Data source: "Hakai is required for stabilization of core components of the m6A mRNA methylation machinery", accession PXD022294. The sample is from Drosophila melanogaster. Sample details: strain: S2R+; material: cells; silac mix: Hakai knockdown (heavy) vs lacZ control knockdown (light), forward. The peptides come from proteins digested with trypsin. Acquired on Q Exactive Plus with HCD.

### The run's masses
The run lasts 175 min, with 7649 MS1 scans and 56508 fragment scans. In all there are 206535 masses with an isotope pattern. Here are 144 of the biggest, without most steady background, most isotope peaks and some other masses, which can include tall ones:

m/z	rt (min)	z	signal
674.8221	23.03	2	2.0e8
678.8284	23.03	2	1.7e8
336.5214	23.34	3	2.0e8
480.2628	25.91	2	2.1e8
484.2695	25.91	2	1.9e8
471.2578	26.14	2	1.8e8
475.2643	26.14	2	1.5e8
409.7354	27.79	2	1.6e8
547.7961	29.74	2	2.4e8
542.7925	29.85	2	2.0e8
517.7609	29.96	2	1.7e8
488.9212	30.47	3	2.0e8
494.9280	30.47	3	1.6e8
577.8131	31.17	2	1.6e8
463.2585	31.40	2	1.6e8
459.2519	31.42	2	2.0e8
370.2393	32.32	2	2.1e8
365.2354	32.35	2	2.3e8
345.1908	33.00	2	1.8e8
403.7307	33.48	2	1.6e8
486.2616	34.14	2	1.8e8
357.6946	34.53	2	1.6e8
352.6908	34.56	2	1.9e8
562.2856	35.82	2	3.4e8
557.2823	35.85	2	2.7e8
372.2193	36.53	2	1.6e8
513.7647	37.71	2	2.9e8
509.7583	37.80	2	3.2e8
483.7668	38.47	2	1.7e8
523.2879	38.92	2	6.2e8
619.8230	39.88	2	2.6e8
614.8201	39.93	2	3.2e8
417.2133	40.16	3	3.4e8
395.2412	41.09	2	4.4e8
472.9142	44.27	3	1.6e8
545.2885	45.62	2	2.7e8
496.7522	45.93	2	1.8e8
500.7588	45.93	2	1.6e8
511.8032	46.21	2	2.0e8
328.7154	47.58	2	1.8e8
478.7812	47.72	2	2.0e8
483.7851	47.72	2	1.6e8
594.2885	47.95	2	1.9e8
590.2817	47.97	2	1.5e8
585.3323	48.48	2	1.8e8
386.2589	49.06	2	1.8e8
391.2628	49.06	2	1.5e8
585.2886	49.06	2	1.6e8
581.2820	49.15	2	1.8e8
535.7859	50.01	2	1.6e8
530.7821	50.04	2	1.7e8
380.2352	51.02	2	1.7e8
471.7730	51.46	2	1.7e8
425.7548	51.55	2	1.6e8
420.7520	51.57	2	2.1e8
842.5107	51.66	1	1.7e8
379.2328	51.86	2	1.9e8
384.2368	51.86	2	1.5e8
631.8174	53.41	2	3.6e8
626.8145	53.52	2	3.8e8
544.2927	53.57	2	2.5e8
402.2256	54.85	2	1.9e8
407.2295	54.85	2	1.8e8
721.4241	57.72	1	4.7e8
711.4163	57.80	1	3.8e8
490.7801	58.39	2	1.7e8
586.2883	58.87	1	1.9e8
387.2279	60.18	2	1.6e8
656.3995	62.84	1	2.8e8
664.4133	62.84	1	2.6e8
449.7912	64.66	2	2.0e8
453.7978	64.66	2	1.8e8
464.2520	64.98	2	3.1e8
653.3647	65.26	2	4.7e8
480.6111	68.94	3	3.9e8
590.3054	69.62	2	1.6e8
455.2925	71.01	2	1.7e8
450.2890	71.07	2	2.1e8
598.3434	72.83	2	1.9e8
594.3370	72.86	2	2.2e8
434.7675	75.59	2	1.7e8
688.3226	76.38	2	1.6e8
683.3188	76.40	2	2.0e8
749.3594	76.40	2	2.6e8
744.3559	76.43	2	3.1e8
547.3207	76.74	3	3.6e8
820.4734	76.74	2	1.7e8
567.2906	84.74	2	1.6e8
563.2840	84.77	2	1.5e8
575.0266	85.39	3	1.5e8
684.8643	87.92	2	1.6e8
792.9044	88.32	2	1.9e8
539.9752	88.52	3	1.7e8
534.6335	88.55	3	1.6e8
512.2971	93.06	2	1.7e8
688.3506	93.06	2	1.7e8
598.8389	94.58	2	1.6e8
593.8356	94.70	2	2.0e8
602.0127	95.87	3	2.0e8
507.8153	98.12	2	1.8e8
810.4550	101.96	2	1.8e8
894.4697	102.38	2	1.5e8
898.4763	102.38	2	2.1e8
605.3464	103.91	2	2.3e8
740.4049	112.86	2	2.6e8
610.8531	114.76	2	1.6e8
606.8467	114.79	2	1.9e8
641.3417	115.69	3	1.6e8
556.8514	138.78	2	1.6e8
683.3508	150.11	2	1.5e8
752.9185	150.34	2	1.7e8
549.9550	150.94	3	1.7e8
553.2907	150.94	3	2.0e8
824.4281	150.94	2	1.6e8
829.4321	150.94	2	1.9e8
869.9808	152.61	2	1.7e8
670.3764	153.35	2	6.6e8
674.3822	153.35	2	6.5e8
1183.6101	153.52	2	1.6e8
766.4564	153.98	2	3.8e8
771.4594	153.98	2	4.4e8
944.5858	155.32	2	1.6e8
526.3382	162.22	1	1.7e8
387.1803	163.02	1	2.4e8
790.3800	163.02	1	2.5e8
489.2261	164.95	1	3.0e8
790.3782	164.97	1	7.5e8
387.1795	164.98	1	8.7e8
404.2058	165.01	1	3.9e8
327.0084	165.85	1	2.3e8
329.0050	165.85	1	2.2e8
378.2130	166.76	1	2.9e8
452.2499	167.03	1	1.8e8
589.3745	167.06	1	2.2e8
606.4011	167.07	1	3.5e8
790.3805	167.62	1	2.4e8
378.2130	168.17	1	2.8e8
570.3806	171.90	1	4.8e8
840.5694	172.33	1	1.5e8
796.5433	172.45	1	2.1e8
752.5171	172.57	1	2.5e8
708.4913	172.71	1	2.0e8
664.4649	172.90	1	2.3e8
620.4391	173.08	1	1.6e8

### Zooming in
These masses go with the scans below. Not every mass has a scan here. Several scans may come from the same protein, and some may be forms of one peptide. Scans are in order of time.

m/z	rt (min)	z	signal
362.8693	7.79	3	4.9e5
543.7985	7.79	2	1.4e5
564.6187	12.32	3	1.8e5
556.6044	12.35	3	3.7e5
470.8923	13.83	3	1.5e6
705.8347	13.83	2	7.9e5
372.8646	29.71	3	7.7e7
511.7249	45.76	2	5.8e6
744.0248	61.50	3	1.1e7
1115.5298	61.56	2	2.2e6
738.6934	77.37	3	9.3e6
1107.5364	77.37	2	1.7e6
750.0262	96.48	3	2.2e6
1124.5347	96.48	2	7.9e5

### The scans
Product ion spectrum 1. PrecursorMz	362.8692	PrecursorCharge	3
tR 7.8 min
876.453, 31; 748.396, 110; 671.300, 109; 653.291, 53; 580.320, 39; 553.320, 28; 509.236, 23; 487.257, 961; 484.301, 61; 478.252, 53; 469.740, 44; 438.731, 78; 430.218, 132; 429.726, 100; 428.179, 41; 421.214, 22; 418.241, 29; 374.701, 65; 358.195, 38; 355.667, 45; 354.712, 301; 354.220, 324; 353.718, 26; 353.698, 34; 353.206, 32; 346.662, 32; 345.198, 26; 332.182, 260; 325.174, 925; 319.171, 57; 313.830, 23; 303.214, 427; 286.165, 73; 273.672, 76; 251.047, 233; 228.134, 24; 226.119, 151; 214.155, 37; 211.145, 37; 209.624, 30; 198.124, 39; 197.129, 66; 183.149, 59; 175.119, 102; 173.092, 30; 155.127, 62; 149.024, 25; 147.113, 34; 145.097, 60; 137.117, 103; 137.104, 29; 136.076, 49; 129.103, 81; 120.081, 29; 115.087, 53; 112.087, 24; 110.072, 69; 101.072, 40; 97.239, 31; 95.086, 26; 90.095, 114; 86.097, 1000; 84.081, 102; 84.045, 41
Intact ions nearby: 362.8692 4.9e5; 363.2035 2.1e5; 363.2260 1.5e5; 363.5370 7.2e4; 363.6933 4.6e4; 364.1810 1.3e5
Proposed peptide: LPQSDKDKR (high, 99%)
Annotated peaks: Q-NH3 immonium 84.05, K-NH3 immonium 84.08, L/I immonium 86.10, Q immonium 101.07, R-NH3 immonium 112.09, y1 175.12, a2 183.15, internal-PQ-CO 198.12, y3^2 209.62, b2 211.15, internal-PQ 226.12, y4^2 273.67, y2 303.21, y8^3 325.17, y6^2 374.70, y3 418.24, internal-PQSD 428.18, y7-H2O^2 429.73, y7-NH3^2 430.22, y7^2 438.73, y8-H2O^2 478.25, y8^2 487.26, internal-PQSDKD 671.30, y6 748.40, y7 876.45

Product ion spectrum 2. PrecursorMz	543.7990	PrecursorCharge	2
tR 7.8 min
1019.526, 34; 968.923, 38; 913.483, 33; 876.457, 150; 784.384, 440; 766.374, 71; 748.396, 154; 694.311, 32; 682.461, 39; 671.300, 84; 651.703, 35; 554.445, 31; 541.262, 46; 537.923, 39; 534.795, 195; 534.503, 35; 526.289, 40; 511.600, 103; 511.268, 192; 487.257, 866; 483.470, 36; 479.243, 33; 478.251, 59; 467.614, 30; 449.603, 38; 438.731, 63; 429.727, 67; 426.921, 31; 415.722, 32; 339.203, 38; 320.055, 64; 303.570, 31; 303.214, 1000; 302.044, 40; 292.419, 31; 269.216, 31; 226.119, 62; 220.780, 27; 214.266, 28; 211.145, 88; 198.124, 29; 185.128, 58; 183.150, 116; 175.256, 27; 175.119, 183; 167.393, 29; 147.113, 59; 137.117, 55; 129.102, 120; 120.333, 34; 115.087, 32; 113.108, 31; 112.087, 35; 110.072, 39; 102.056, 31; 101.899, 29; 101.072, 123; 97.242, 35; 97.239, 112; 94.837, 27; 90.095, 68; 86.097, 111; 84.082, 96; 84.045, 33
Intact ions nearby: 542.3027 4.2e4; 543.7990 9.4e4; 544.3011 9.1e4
Same neutral mass as scan 1, at another charge and at about the same time. The peaks in common include scan 1's b2, y1, y2, y6, y7, y7^2 and y8^2.
Proposed peptide: LPQSDKDKR (fairly high, 95%)
Annotated peaks: Q-NH3 immonium 84.05, K-NH3 immonium 84.08, L/I immonium 86.10, Q immonium 101.07, R-NH3 immonium 112.09, y1 175.12, a2 183.15, internal-PQ-CO 198.12, b2 211.15, internal-PQ 226.12, y2 303.21, b3 339.20, y7-H2O^2 429.73, y7^2 438.73, y8-H2O^2 478.25, y8^2 487.26, precursor-H2O^2 534.80, b5 541.26, internal-PQSDKD 671.30, y6 748.40, b7-H2O 766.37, b7 784.38, y7 876.46

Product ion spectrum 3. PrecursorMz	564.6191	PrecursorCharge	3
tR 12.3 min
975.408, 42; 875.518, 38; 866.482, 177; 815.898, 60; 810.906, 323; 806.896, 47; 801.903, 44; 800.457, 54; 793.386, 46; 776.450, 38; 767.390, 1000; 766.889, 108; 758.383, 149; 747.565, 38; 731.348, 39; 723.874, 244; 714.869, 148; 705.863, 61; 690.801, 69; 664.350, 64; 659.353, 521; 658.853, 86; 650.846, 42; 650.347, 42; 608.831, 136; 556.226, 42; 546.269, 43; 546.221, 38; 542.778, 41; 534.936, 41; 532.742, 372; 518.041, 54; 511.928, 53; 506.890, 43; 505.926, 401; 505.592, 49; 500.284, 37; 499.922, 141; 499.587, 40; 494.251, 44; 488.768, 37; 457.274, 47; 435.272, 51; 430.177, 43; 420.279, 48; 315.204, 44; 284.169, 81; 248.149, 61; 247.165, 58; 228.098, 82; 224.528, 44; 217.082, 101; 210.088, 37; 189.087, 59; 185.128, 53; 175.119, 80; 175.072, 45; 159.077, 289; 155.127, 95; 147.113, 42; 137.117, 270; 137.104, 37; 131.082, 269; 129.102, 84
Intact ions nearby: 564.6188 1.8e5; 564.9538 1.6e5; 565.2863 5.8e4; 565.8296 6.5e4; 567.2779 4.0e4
Proposed peptide: ASSETSSEIK[+8.0142]DEK[+8.0142]EK[+8.0142] (high, 99%)
Annotated peaks: a2 131.08, y1-H2O 137.12, y1 155.13, b2 159.08, internal-SS 175.07, internal-TS 189.09, internal-SE 217.08, b3-H2O 228.10, y2 284.17, y3 420.28, y7^2 457.27, y13^3 511.93, y10^2 608.83, y11-H2O^2 650.35, y11-H2O^2 iso1 650.85, y11^2 659.35, y5 664.35, y12-H2O^2 714.87, y12^2 723.87, y13-H2O^2 758.38, y13^2 767.39, y6 800.46, y14-H2O^2 801.90, y14^2 810.91

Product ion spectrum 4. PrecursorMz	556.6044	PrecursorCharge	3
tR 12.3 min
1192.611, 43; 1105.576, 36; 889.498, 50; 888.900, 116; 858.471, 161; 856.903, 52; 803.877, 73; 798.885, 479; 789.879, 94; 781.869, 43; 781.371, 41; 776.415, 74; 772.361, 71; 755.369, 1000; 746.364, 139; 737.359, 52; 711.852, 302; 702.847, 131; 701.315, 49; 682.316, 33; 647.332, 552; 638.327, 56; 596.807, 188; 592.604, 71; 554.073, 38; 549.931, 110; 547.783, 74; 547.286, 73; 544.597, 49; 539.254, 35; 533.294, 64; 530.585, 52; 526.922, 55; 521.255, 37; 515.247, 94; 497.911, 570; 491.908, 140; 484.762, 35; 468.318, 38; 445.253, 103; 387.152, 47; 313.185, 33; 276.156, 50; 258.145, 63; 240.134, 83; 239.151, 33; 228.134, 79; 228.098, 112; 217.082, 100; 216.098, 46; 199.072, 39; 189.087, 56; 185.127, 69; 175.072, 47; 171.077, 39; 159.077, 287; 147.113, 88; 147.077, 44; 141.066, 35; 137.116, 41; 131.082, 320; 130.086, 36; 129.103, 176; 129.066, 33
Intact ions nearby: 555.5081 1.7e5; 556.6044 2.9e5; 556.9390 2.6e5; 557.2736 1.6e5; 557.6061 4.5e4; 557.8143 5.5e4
Relative to scan 3, the neutral mass is about 24.04 Da lighter. Recurring here: that scan's b2. Shifted by that mass, divided by the ion's charge: that scan's y6 to 776.42, y7^2 to 445.25, y10^2 to 596.81, y11^2 to 647.33, y12^2 to 711.85.
Proposed peptide: ASSETSSEIKDEKEK (high, 99%)
Annotated peaks: y1-H2O 129.10, y1-NH3 130.09, a2 131.08, b2-H2O 141.07, internal-SS-CO 147.08, y1 147.11, b2 159.08, internal-TS-H2O 171.08, internal-SS 175.07, internal-TS 189.09, internal-SE-H2O 199.07, internal-SE 217.08, b3-H2O 228.10, y2-H2O 258.15, y2 276.16, y7^2 445.25, y4 533.29, y10^2 596.81, y11-H2O^2 638.33, y11^2 647.33, y12-H2O^2 702.85, y12^2 711.85, y13-H2O^2 746.36, y13^2 755.37, y6 776.42, y14-H2O^2 789.88, y14^2 798.89, y7 889.50, y9 1105.58, y10 1192.61

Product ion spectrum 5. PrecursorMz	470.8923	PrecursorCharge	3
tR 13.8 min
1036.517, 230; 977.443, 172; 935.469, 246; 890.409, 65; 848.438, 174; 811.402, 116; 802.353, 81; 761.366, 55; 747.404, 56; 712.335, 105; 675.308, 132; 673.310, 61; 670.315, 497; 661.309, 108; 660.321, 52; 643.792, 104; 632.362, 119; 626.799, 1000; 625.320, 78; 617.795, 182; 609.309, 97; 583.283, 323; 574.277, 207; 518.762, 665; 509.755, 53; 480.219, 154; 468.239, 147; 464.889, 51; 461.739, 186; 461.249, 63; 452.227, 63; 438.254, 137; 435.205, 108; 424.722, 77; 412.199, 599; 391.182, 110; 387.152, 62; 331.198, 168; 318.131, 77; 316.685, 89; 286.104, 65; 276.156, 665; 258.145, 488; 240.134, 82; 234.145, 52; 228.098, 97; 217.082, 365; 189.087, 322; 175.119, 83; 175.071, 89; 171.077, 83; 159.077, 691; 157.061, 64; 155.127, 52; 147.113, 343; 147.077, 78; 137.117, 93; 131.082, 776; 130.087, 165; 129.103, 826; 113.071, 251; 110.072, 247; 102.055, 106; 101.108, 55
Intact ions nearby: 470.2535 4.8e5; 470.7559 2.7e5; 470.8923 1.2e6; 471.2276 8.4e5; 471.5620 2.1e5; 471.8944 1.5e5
Relative to scan 4, this peptide measures about 257.14 Da lighter. Shared peaks include scan 4's b2, y1 and y2. Shifted by that mass, divided by the ion's charge: that scan's y7 to 632.36 (y5 here), y7^2 to 316.69 (y5^2 here), y9 to 848.44 (y7 here), y10 to 935.47 (y8 here), y10^2 to 468.24 (y8^2 here).
Proposed peptide: ASSETSSEIKDEK (high, 99%)
Annotated peaks: K immonium 101.11, E immonium 102.06, y1-H2O 129.10, y1-NH3 130.09, a2 131.08, internal-SS-CO 147.08, y1 147.11, internal-SS-H2O 157.06, b2 159.08, internal-TS-H2O 171.08, internal-SS 175.07, internal-TS 189.09, internal-SE 217.08, b3-H2O 228.10, y2-H2O 258.15, y2 276.16, y5^2 316.69, internal-SET 318.13, y3 391.18, y7^2 424.72, precursor-H2O^3 464.89, y8^2 468.24, y9-H2O^2 509.76, y9^2 518.76, y10-H2O^2 574.28, y10^2 583.28, y11-H2O^2 617.80, y11^2 626.80, y5 632.36, y12-H2O^2 661.31, y12^2 670.32, y7 848.44, y8 935.47, y9 1036.52

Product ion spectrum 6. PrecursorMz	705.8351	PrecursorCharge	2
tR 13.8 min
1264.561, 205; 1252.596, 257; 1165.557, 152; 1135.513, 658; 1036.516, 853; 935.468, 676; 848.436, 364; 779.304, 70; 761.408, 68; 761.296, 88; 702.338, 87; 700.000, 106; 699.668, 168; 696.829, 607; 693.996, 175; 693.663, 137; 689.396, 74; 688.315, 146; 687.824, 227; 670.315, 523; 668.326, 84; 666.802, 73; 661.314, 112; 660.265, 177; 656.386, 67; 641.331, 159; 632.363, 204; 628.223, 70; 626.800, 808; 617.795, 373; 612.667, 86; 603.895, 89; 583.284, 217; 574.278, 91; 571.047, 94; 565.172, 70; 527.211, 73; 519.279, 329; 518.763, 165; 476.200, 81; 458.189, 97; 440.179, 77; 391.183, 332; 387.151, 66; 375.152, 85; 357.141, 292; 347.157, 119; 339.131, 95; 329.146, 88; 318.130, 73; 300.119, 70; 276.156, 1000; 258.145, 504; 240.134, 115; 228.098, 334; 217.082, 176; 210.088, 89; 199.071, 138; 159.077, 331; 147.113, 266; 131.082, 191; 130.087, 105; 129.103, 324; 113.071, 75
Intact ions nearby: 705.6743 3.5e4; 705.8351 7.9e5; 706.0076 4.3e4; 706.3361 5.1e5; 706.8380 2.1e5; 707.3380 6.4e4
Same neutral mass as scan 5, at another charge and at about the same time. Shared peaks include scan 5's y5, y7, y8, y9, y9^2, y10^2, y11^2 and y12^2.
Proposed peptide: ASSETSSEIKDEK (high, 99%)
Annotated peaks: y1-H2O 129.10, y1-NH3 130.09, a2 131.08, y1 147.11, b2 159.08, internal-SE-H2O 199.07, internal-SE 217.08, b3-H2O 228.10, y2-H2O 258.15, y2 276.16, internal-SET-H2O 300.12, internal-SET 318.13, a4 347.16, b4-H2O 357.14, b4 375.15, y3 391.18, b5-H2O 458.19, b5 476.20, y9^2 518.76, y4 519.28, y10-H2O^2 574.28, y10^2 583.28, y11-H2O^2 617.80, y11^2 626.80, y5 632.36, y12-H2O^2 661.31, y12^2 670.32, precursor-H2O^2 696.83, b8-H2O 761.30, y6 761.41, b8 779.30, y7 848.44, y8 935.47, y9 1036.52, b11 1135.51, y10 1165.56, y11 1252.60, b12 1264.56

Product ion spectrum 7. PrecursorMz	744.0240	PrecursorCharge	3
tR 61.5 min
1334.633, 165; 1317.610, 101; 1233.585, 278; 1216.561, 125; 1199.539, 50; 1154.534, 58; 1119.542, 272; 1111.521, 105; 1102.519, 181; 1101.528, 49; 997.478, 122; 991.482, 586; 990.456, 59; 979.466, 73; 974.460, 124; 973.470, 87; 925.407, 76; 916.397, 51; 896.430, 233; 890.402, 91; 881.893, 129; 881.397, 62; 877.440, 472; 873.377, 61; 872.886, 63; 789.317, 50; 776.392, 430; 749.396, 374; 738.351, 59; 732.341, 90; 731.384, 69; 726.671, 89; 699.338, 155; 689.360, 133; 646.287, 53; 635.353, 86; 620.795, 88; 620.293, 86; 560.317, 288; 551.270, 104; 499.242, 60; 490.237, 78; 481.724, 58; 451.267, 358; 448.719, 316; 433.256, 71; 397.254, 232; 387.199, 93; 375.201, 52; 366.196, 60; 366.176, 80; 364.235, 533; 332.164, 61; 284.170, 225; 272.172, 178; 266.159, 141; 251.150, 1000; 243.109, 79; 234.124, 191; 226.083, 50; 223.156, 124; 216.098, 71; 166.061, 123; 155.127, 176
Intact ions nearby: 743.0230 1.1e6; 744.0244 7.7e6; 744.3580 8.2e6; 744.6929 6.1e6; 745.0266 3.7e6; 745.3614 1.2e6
Proposed peptide: LHISPSNM[+15.9949]TNQNTSEYLEK[+8.0142] (high, 99%)
Annotated peaks: y1 155.13, internal-TN 216.10, a2 223.16, internal-NQ 243.11, b2 251.15, y2-H2O 266.16, y2 284.17, b3 364.24, b7-H2O^2 366.20, b7^2 375.20, y3 397.25, b4-H2O 433.26, b8^2 448.72, b4 451.27, b9-H2O^2 490.24, b9^2 499.24, y9-H2O^2 551.27, y4 560.32, b11^2 620.29, b11^2 iso1 620.80, b6 635.35, y5 689.36, b7-H2O 731.38, precursor-NH3^3 738.35, b7 749.40, y6 776.39, y7 877.44, y15-H2O^2 881.40, y15-NH3^2 881.89, y15^2 890.40, b8 896.43, y16-NH3^2 925.41, y8-H2O 973.47, y8-NH3 974.46, b9-H2O 979.47, y17^2 990.46, y8 991.48, b9 997.48, y9-H2O 1101.53, y9-NH3 1102.52, b10 1111.52, y9 1119.54, y10-NH3 1216.56, y10 1233.59, y11-NH3 1317.61, y11 1334.63

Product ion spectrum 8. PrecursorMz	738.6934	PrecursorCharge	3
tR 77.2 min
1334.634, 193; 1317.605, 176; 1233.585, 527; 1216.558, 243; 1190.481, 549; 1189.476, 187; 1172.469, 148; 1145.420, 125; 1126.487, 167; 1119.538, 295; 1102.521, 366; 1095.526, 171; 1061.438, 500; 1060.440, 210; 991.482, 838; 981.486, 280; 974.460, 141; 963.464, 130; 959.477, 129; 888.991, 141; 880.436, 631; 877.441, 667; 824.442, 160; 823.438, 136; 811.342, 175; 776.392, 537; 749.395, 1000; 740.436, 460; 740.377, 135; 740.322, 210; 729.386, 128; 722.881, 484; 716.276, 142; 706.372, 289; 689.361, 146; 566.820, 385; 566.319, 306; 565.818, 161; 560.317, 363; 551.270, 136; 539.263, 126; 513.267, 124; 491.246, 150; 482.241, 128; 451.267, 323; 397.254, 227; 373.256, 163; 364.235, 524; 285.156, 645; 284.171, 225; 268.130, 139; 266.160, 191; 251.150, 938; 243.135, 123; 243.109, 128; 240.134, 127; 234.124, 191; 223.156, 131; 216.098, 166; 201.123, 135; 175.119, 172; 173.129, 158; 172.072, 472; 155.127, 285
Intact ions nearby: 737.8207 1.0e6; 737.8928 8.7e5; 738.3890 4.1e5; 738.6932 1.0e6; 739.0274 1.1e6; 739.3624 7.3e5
Compared with scan 7, the neutral mass is about 15.99 Da lighter. Recurring here: that scan's y4, y5, y6, y7, y8, y9, y10 and y11. Moved by the same mass, divided by the ion's charge: scan 7's b8 to 880.44, b9 to 981.49, b9^2 to 491.25, b10 to 1095.53.
Proposed peptide: LHISPSNMTNQNTSEYLEK[+8.0142] (high, 99%)
Annotated peaks: y1 155.13, internal-IS-CO 173.13, internal-IS 201.12, internal-TN 216.10, a2 223.16, internal-NQ 243.11, internal-LE 243.14, b2 251.15, y2-H2O 266.16, y2 284.17, b3 364.24, y3 397.25, b4 451.27, b9-H2O^2 482.24, b9^2 491.25, b10-H2O^2 539.26, y9-H2O^2 551.27, y4 560.32, y5 689.36, b7 749.40, y6 776.39, y7 877.44, b8 880.44, b9-H2O 963.46, y8-NH3 974.46, b9 981.49, y8 991.48, b10 1095.53, y9-NH3 1102.52, y9 1119.54, y10-NH3 1216.56, y10 1233.59, y11-NH3 1317.61, y11 1334.63

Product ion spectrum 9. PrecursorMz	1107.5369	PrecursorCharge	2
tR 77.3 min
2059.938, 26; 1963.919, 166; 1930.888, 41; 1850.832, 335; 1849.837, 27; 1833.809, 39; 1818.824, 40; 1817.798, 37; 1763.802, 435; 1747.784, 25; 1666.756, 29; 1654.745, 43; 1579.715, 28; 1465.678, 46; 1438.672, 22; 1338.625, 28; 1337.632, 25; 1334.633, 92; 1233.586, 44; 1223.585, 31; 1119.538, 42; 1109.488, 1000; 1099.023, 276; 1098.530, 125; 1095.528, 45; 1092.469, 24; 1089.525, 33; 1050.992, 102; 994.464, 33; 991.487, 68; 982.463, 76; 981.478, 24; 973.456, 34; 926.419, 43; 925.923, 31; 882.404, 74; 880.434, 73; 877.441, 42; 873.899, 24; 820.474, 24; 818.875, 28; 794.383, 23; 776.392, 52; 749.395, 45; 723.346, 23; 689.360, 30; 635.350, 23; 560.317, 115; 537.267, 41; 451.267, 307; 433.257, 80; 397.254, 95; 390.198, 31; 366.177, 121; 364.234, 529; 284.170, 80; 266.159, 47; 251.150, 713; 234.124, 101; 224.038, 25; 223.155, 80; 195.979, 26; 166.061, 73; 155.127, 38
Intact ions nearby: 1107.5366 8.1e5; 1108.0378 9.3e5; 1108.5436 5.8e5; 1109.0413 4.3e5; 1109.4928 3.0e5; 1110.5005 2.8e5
The same neutral mass as scan 8, at another charge and at about the same time. Shared peaks include that scan's y4, y5, y6, y7, y8, y9, y10 and y11.
Proposed peptide: LHISPSNMTNQNTSEYLEK[+8.0142] (high, 99%)
Annotated peaks: y1 155.13, a2 223.16, b2 251.15, y2-H2O 266.16, y2 284.17, b3 364.23, y3 397.25, b4-H2O 433.26, b4 451.27, y4 560.32, b6 635.35, y5 689.36, b7 749.40, y6 776.39, b15-H2O^2 818.88, y7 877.44, b8 880.43, y15^2 882.40, y16^2 925.92, y16^2 iso1 926.42, b9 981.48, y17^2 982.46, y8 991.49, y18^2 1050.99, b10 1095.53, precursor-H2O^2 1098.53, precursor-NH3^2 1099.02, y9 1119.54, b11 1223.59, y10 1233.59, y11 1334.63, b12 1337.63, b12 iso1 1338.63, b13 1438.67, y12 1465.68, y13 1579.72, b15 1654.75, y14 1666.76, y15 1763.80, b16 1817.80, y16-NH3 1833.81, y16 1850.83, b17 1930.89, y17 1963.92, b18 2059.94

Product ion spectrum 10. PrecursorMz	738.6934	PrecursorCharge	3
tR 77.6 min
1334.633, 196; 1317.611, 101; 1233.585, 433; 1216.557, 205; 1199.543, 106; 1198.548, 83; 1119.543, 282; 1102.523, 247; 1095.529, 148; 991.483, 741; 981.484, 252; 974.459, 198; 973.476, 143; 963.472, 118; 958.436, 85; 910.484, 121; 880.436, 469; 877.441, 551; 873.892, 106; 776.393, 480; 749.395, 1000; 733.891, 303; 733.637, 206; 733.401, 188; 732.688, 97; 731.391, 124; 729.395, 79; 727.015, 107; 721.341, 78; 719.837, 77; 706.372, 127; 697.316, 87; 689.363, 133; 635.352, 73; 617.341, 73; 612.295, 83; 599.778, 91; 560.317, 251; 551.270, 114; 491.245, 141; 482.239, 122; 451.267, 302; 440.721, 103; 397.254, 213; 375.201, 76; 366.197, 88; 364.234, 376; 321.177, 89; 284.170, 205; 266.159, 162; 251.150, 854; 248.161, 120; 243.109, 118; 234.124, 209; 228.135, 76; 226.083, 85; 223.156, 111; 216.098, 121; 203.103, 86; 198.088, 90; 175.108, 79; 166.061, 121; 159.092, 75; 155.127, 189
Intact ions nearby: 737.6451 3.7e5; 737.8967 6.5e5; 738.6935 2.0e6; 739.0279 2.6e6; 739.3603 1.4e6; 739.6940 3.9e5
Same precursor as scan 8 and at about the same time. Shared peaks include scan 8's y4, y5, y6, y7, y8, y9, y10 and y11.
Proposed peptide: LHISPSNMTNQNTSEYLEK[+8.0142] (high, 99%)
Annotated peaks: y1 155.13, internal-TN-H2O 198.09, internal-TN 216.10, a2 223.16, internal-NQ 243.11, b2 251.15, y2-H2O 266.16, y2 284.17, b3 364.23, b7-H2O^2 366.20, b7^2 375.20, y3 397.25, b8^2 440.72, b4 451.27, b9-H2O^2 482.24, b9^2 491.25, y9-H2O^2 551.27, y4 560.32, b11^2 612.30, b6-H2O 617.34, b6 635.35, y5 689.36, b13^2 719.84, b7-H2O 731.39, precursor-H2O^3 732.69, b7 749.40, y6 776.39, y15-NH3^2 873.89, y7 877.44, b8 880.44, b9-H2O 963.47, y8-H2O 973.48, y8-NH3 974.46, b9 981.48, y8 991.48, b10 1095.53, y9-NH3 1102.52, y9 1119.54, y10-NH3 1216.56, y10 1233.59, y11-NH3 1317.61, y11 1334.63

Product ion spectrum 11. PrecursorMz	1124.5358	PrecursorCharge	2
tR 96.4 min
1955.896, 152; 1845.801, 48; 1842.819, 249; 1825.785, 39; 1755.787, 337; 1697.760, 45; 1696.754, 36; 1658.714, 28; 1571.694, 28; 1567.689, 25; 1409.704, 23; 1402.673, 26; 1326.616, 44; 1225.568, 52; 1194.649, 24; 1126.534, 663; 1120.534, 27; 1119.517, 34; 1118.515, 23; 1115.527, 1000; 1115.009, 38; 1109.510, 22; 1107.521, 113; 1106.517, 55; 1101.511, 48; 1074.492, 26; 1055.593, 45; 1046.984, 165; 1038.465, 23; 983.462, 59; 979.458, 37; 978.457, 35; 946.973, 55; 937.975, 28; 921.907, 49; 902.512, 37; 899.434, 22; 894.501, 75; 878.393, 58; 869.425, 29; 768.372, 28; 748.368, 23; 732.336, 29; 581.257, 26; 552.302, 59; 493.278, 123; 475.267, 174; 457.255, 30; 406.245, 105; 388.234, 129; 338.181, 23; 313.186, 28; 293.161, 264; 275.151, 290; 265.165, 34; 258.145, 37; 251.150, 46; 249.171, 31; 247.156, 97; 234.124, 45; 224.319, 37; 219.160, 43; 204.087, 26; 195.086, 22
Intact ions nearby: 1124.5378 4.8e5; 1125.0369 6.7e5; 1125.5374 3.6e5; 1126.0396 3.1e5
Proposed peptide: [+42.0106]-LHISPSNMTNQNTSEYLEK (medium, 80%) or other (very low, 20%)
Annotated peaks: internal-HI 251.15, y2-H2O 258.15, a2 265.17, b2-H2O 275.15, b2 293.16, internal-HIS 338.18, b3-H2O 388.23, b3 406.25, b4-H2O 475.27, b4 493.28, y4 552.30, b13-NH3^2 732.34, y6 768.37, y7 869.43, y15^2 878.39, y16^2 921.91, y17^2 978.46, y8 983.46, y18-NH3^2 1038.47, y18^2 1046.98, precursor-H2O^2 1115.53, b10-H2O 1119.52, y10 1225.57, y11 1326.62, y13 1571.69, y14 1658.71, b15 1696.75, b15 iso1 1697.76, y15 1755.79, y16-NH3 1825.79, y16 1842.82, y17 1955.90

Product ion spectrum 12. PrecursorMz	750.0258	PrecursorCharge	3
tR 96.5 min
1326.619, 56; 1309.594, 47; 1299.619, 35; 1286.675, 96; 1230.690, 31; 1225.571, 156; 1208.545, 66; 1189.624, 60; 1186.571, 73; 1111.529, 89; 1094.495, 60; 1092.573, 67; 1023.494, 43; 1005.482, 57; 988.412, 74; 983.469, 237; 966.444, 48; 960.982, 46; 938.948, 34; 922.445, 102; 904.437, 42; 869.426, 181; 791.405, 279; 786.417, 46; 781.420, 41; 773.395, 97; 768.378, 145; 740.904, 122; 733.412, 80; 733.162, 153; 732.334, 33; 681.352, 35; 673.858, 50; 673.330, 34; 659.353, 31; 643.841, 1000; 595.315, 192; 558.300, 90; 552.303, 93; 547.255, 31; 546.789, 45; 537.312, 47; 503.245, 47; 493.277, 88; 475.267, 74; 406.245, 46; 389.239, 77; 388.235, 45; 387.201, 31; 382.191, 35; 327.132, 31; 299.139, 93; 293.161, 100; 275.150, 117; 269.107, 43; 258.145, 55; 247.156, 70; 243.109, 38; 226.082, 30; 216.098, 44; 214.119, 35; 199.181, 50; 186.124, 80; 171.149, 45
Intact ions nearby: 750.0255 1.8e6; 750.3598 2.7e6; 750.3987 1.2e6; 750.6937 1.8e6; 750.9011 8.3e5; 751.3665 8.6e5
Proposed peptide: [+42.0106]-LHISPSNMTNQNTSEYLEK (fairly high, 85%) or other (very low, 15%)
Annotated peaks: internal-TN 216.10, internal-NQ 243.11, y2-H2O 258.15, b2-H2O 275.15, b2 293.16, b7-H2O^2 387.20, b3-H2O 388.24, y3 389.24, b3 406.25, b4-H2O 475.27, b4 493.28, b9-H2O^2 503.25, y4 552.30, b6-H2O 659.35, y5 681.35, b13-NH3^2 732.33, y6 768.38, b7-H2O 773.40, b7 791.41, y7 869.43, b8-H2O 904.44, b8 922.45, y8-NH3 966.44, y8 983.47, b9-H2O 1005.48, b9 1023.49, y9-NH3 1094.50, y9 1111.53, y10-NH3 1208.55, y10 1225.57, y11-NH3 1309.59, y11 1326.62

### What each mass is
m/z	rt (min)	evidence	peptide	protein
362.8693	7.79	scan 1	LPQSDKDKR	HDAC1
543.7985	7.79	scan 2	LPQSDKDKR	HDAC1
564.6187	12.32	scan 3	ASSETSSEIK[+8.0142]DEK[+8.0142]EK[+8.0142]	HDAC1
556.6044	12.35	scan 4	ASSETSSEIKDEKEK	HDAC1
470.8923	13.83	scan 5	ASSETSSEIKDEK	HDAC1
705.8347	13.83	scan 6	ASSETSSEIKDEK	HDAC1
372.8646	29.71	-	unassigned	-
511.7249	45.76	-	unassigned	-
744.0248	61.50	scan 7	LHISPSNM[+15.9949]TNQNTSEYLEK[+8.0142]	HDAC1
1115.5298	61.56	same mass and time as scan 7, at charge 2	LHISPSNM[+15.9949]TNQNTSEYLEK[+8.0142]	HDAC1
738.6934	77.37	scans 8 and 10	LHISPSNMTNQNTSEYLEK[+8.0142]	HDAC1
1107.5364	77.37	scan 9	LHISPSNMTNQNTSEYLEK[+8.0142]	HDAC1
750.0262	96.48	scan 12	[+42.0106]-LHISPSNMTNQNTSEYLEK	HDAC1
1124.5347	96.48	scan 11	[+42.0106]-LHISPSNMTNQNTSEYLEK (uncertain)	HDAC1, if the peptide is right

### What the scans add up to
- Scans 1, 2, 3, 4, 5, 6, 7, 8, 9, 10 and 12: 4 peptides of Histone deacetylase HDAC1 (HDAC1, Q94517). These scans cover residues 341-359, 403-411 and 453-467 of its 521 residues. Scan 11 may belong here too.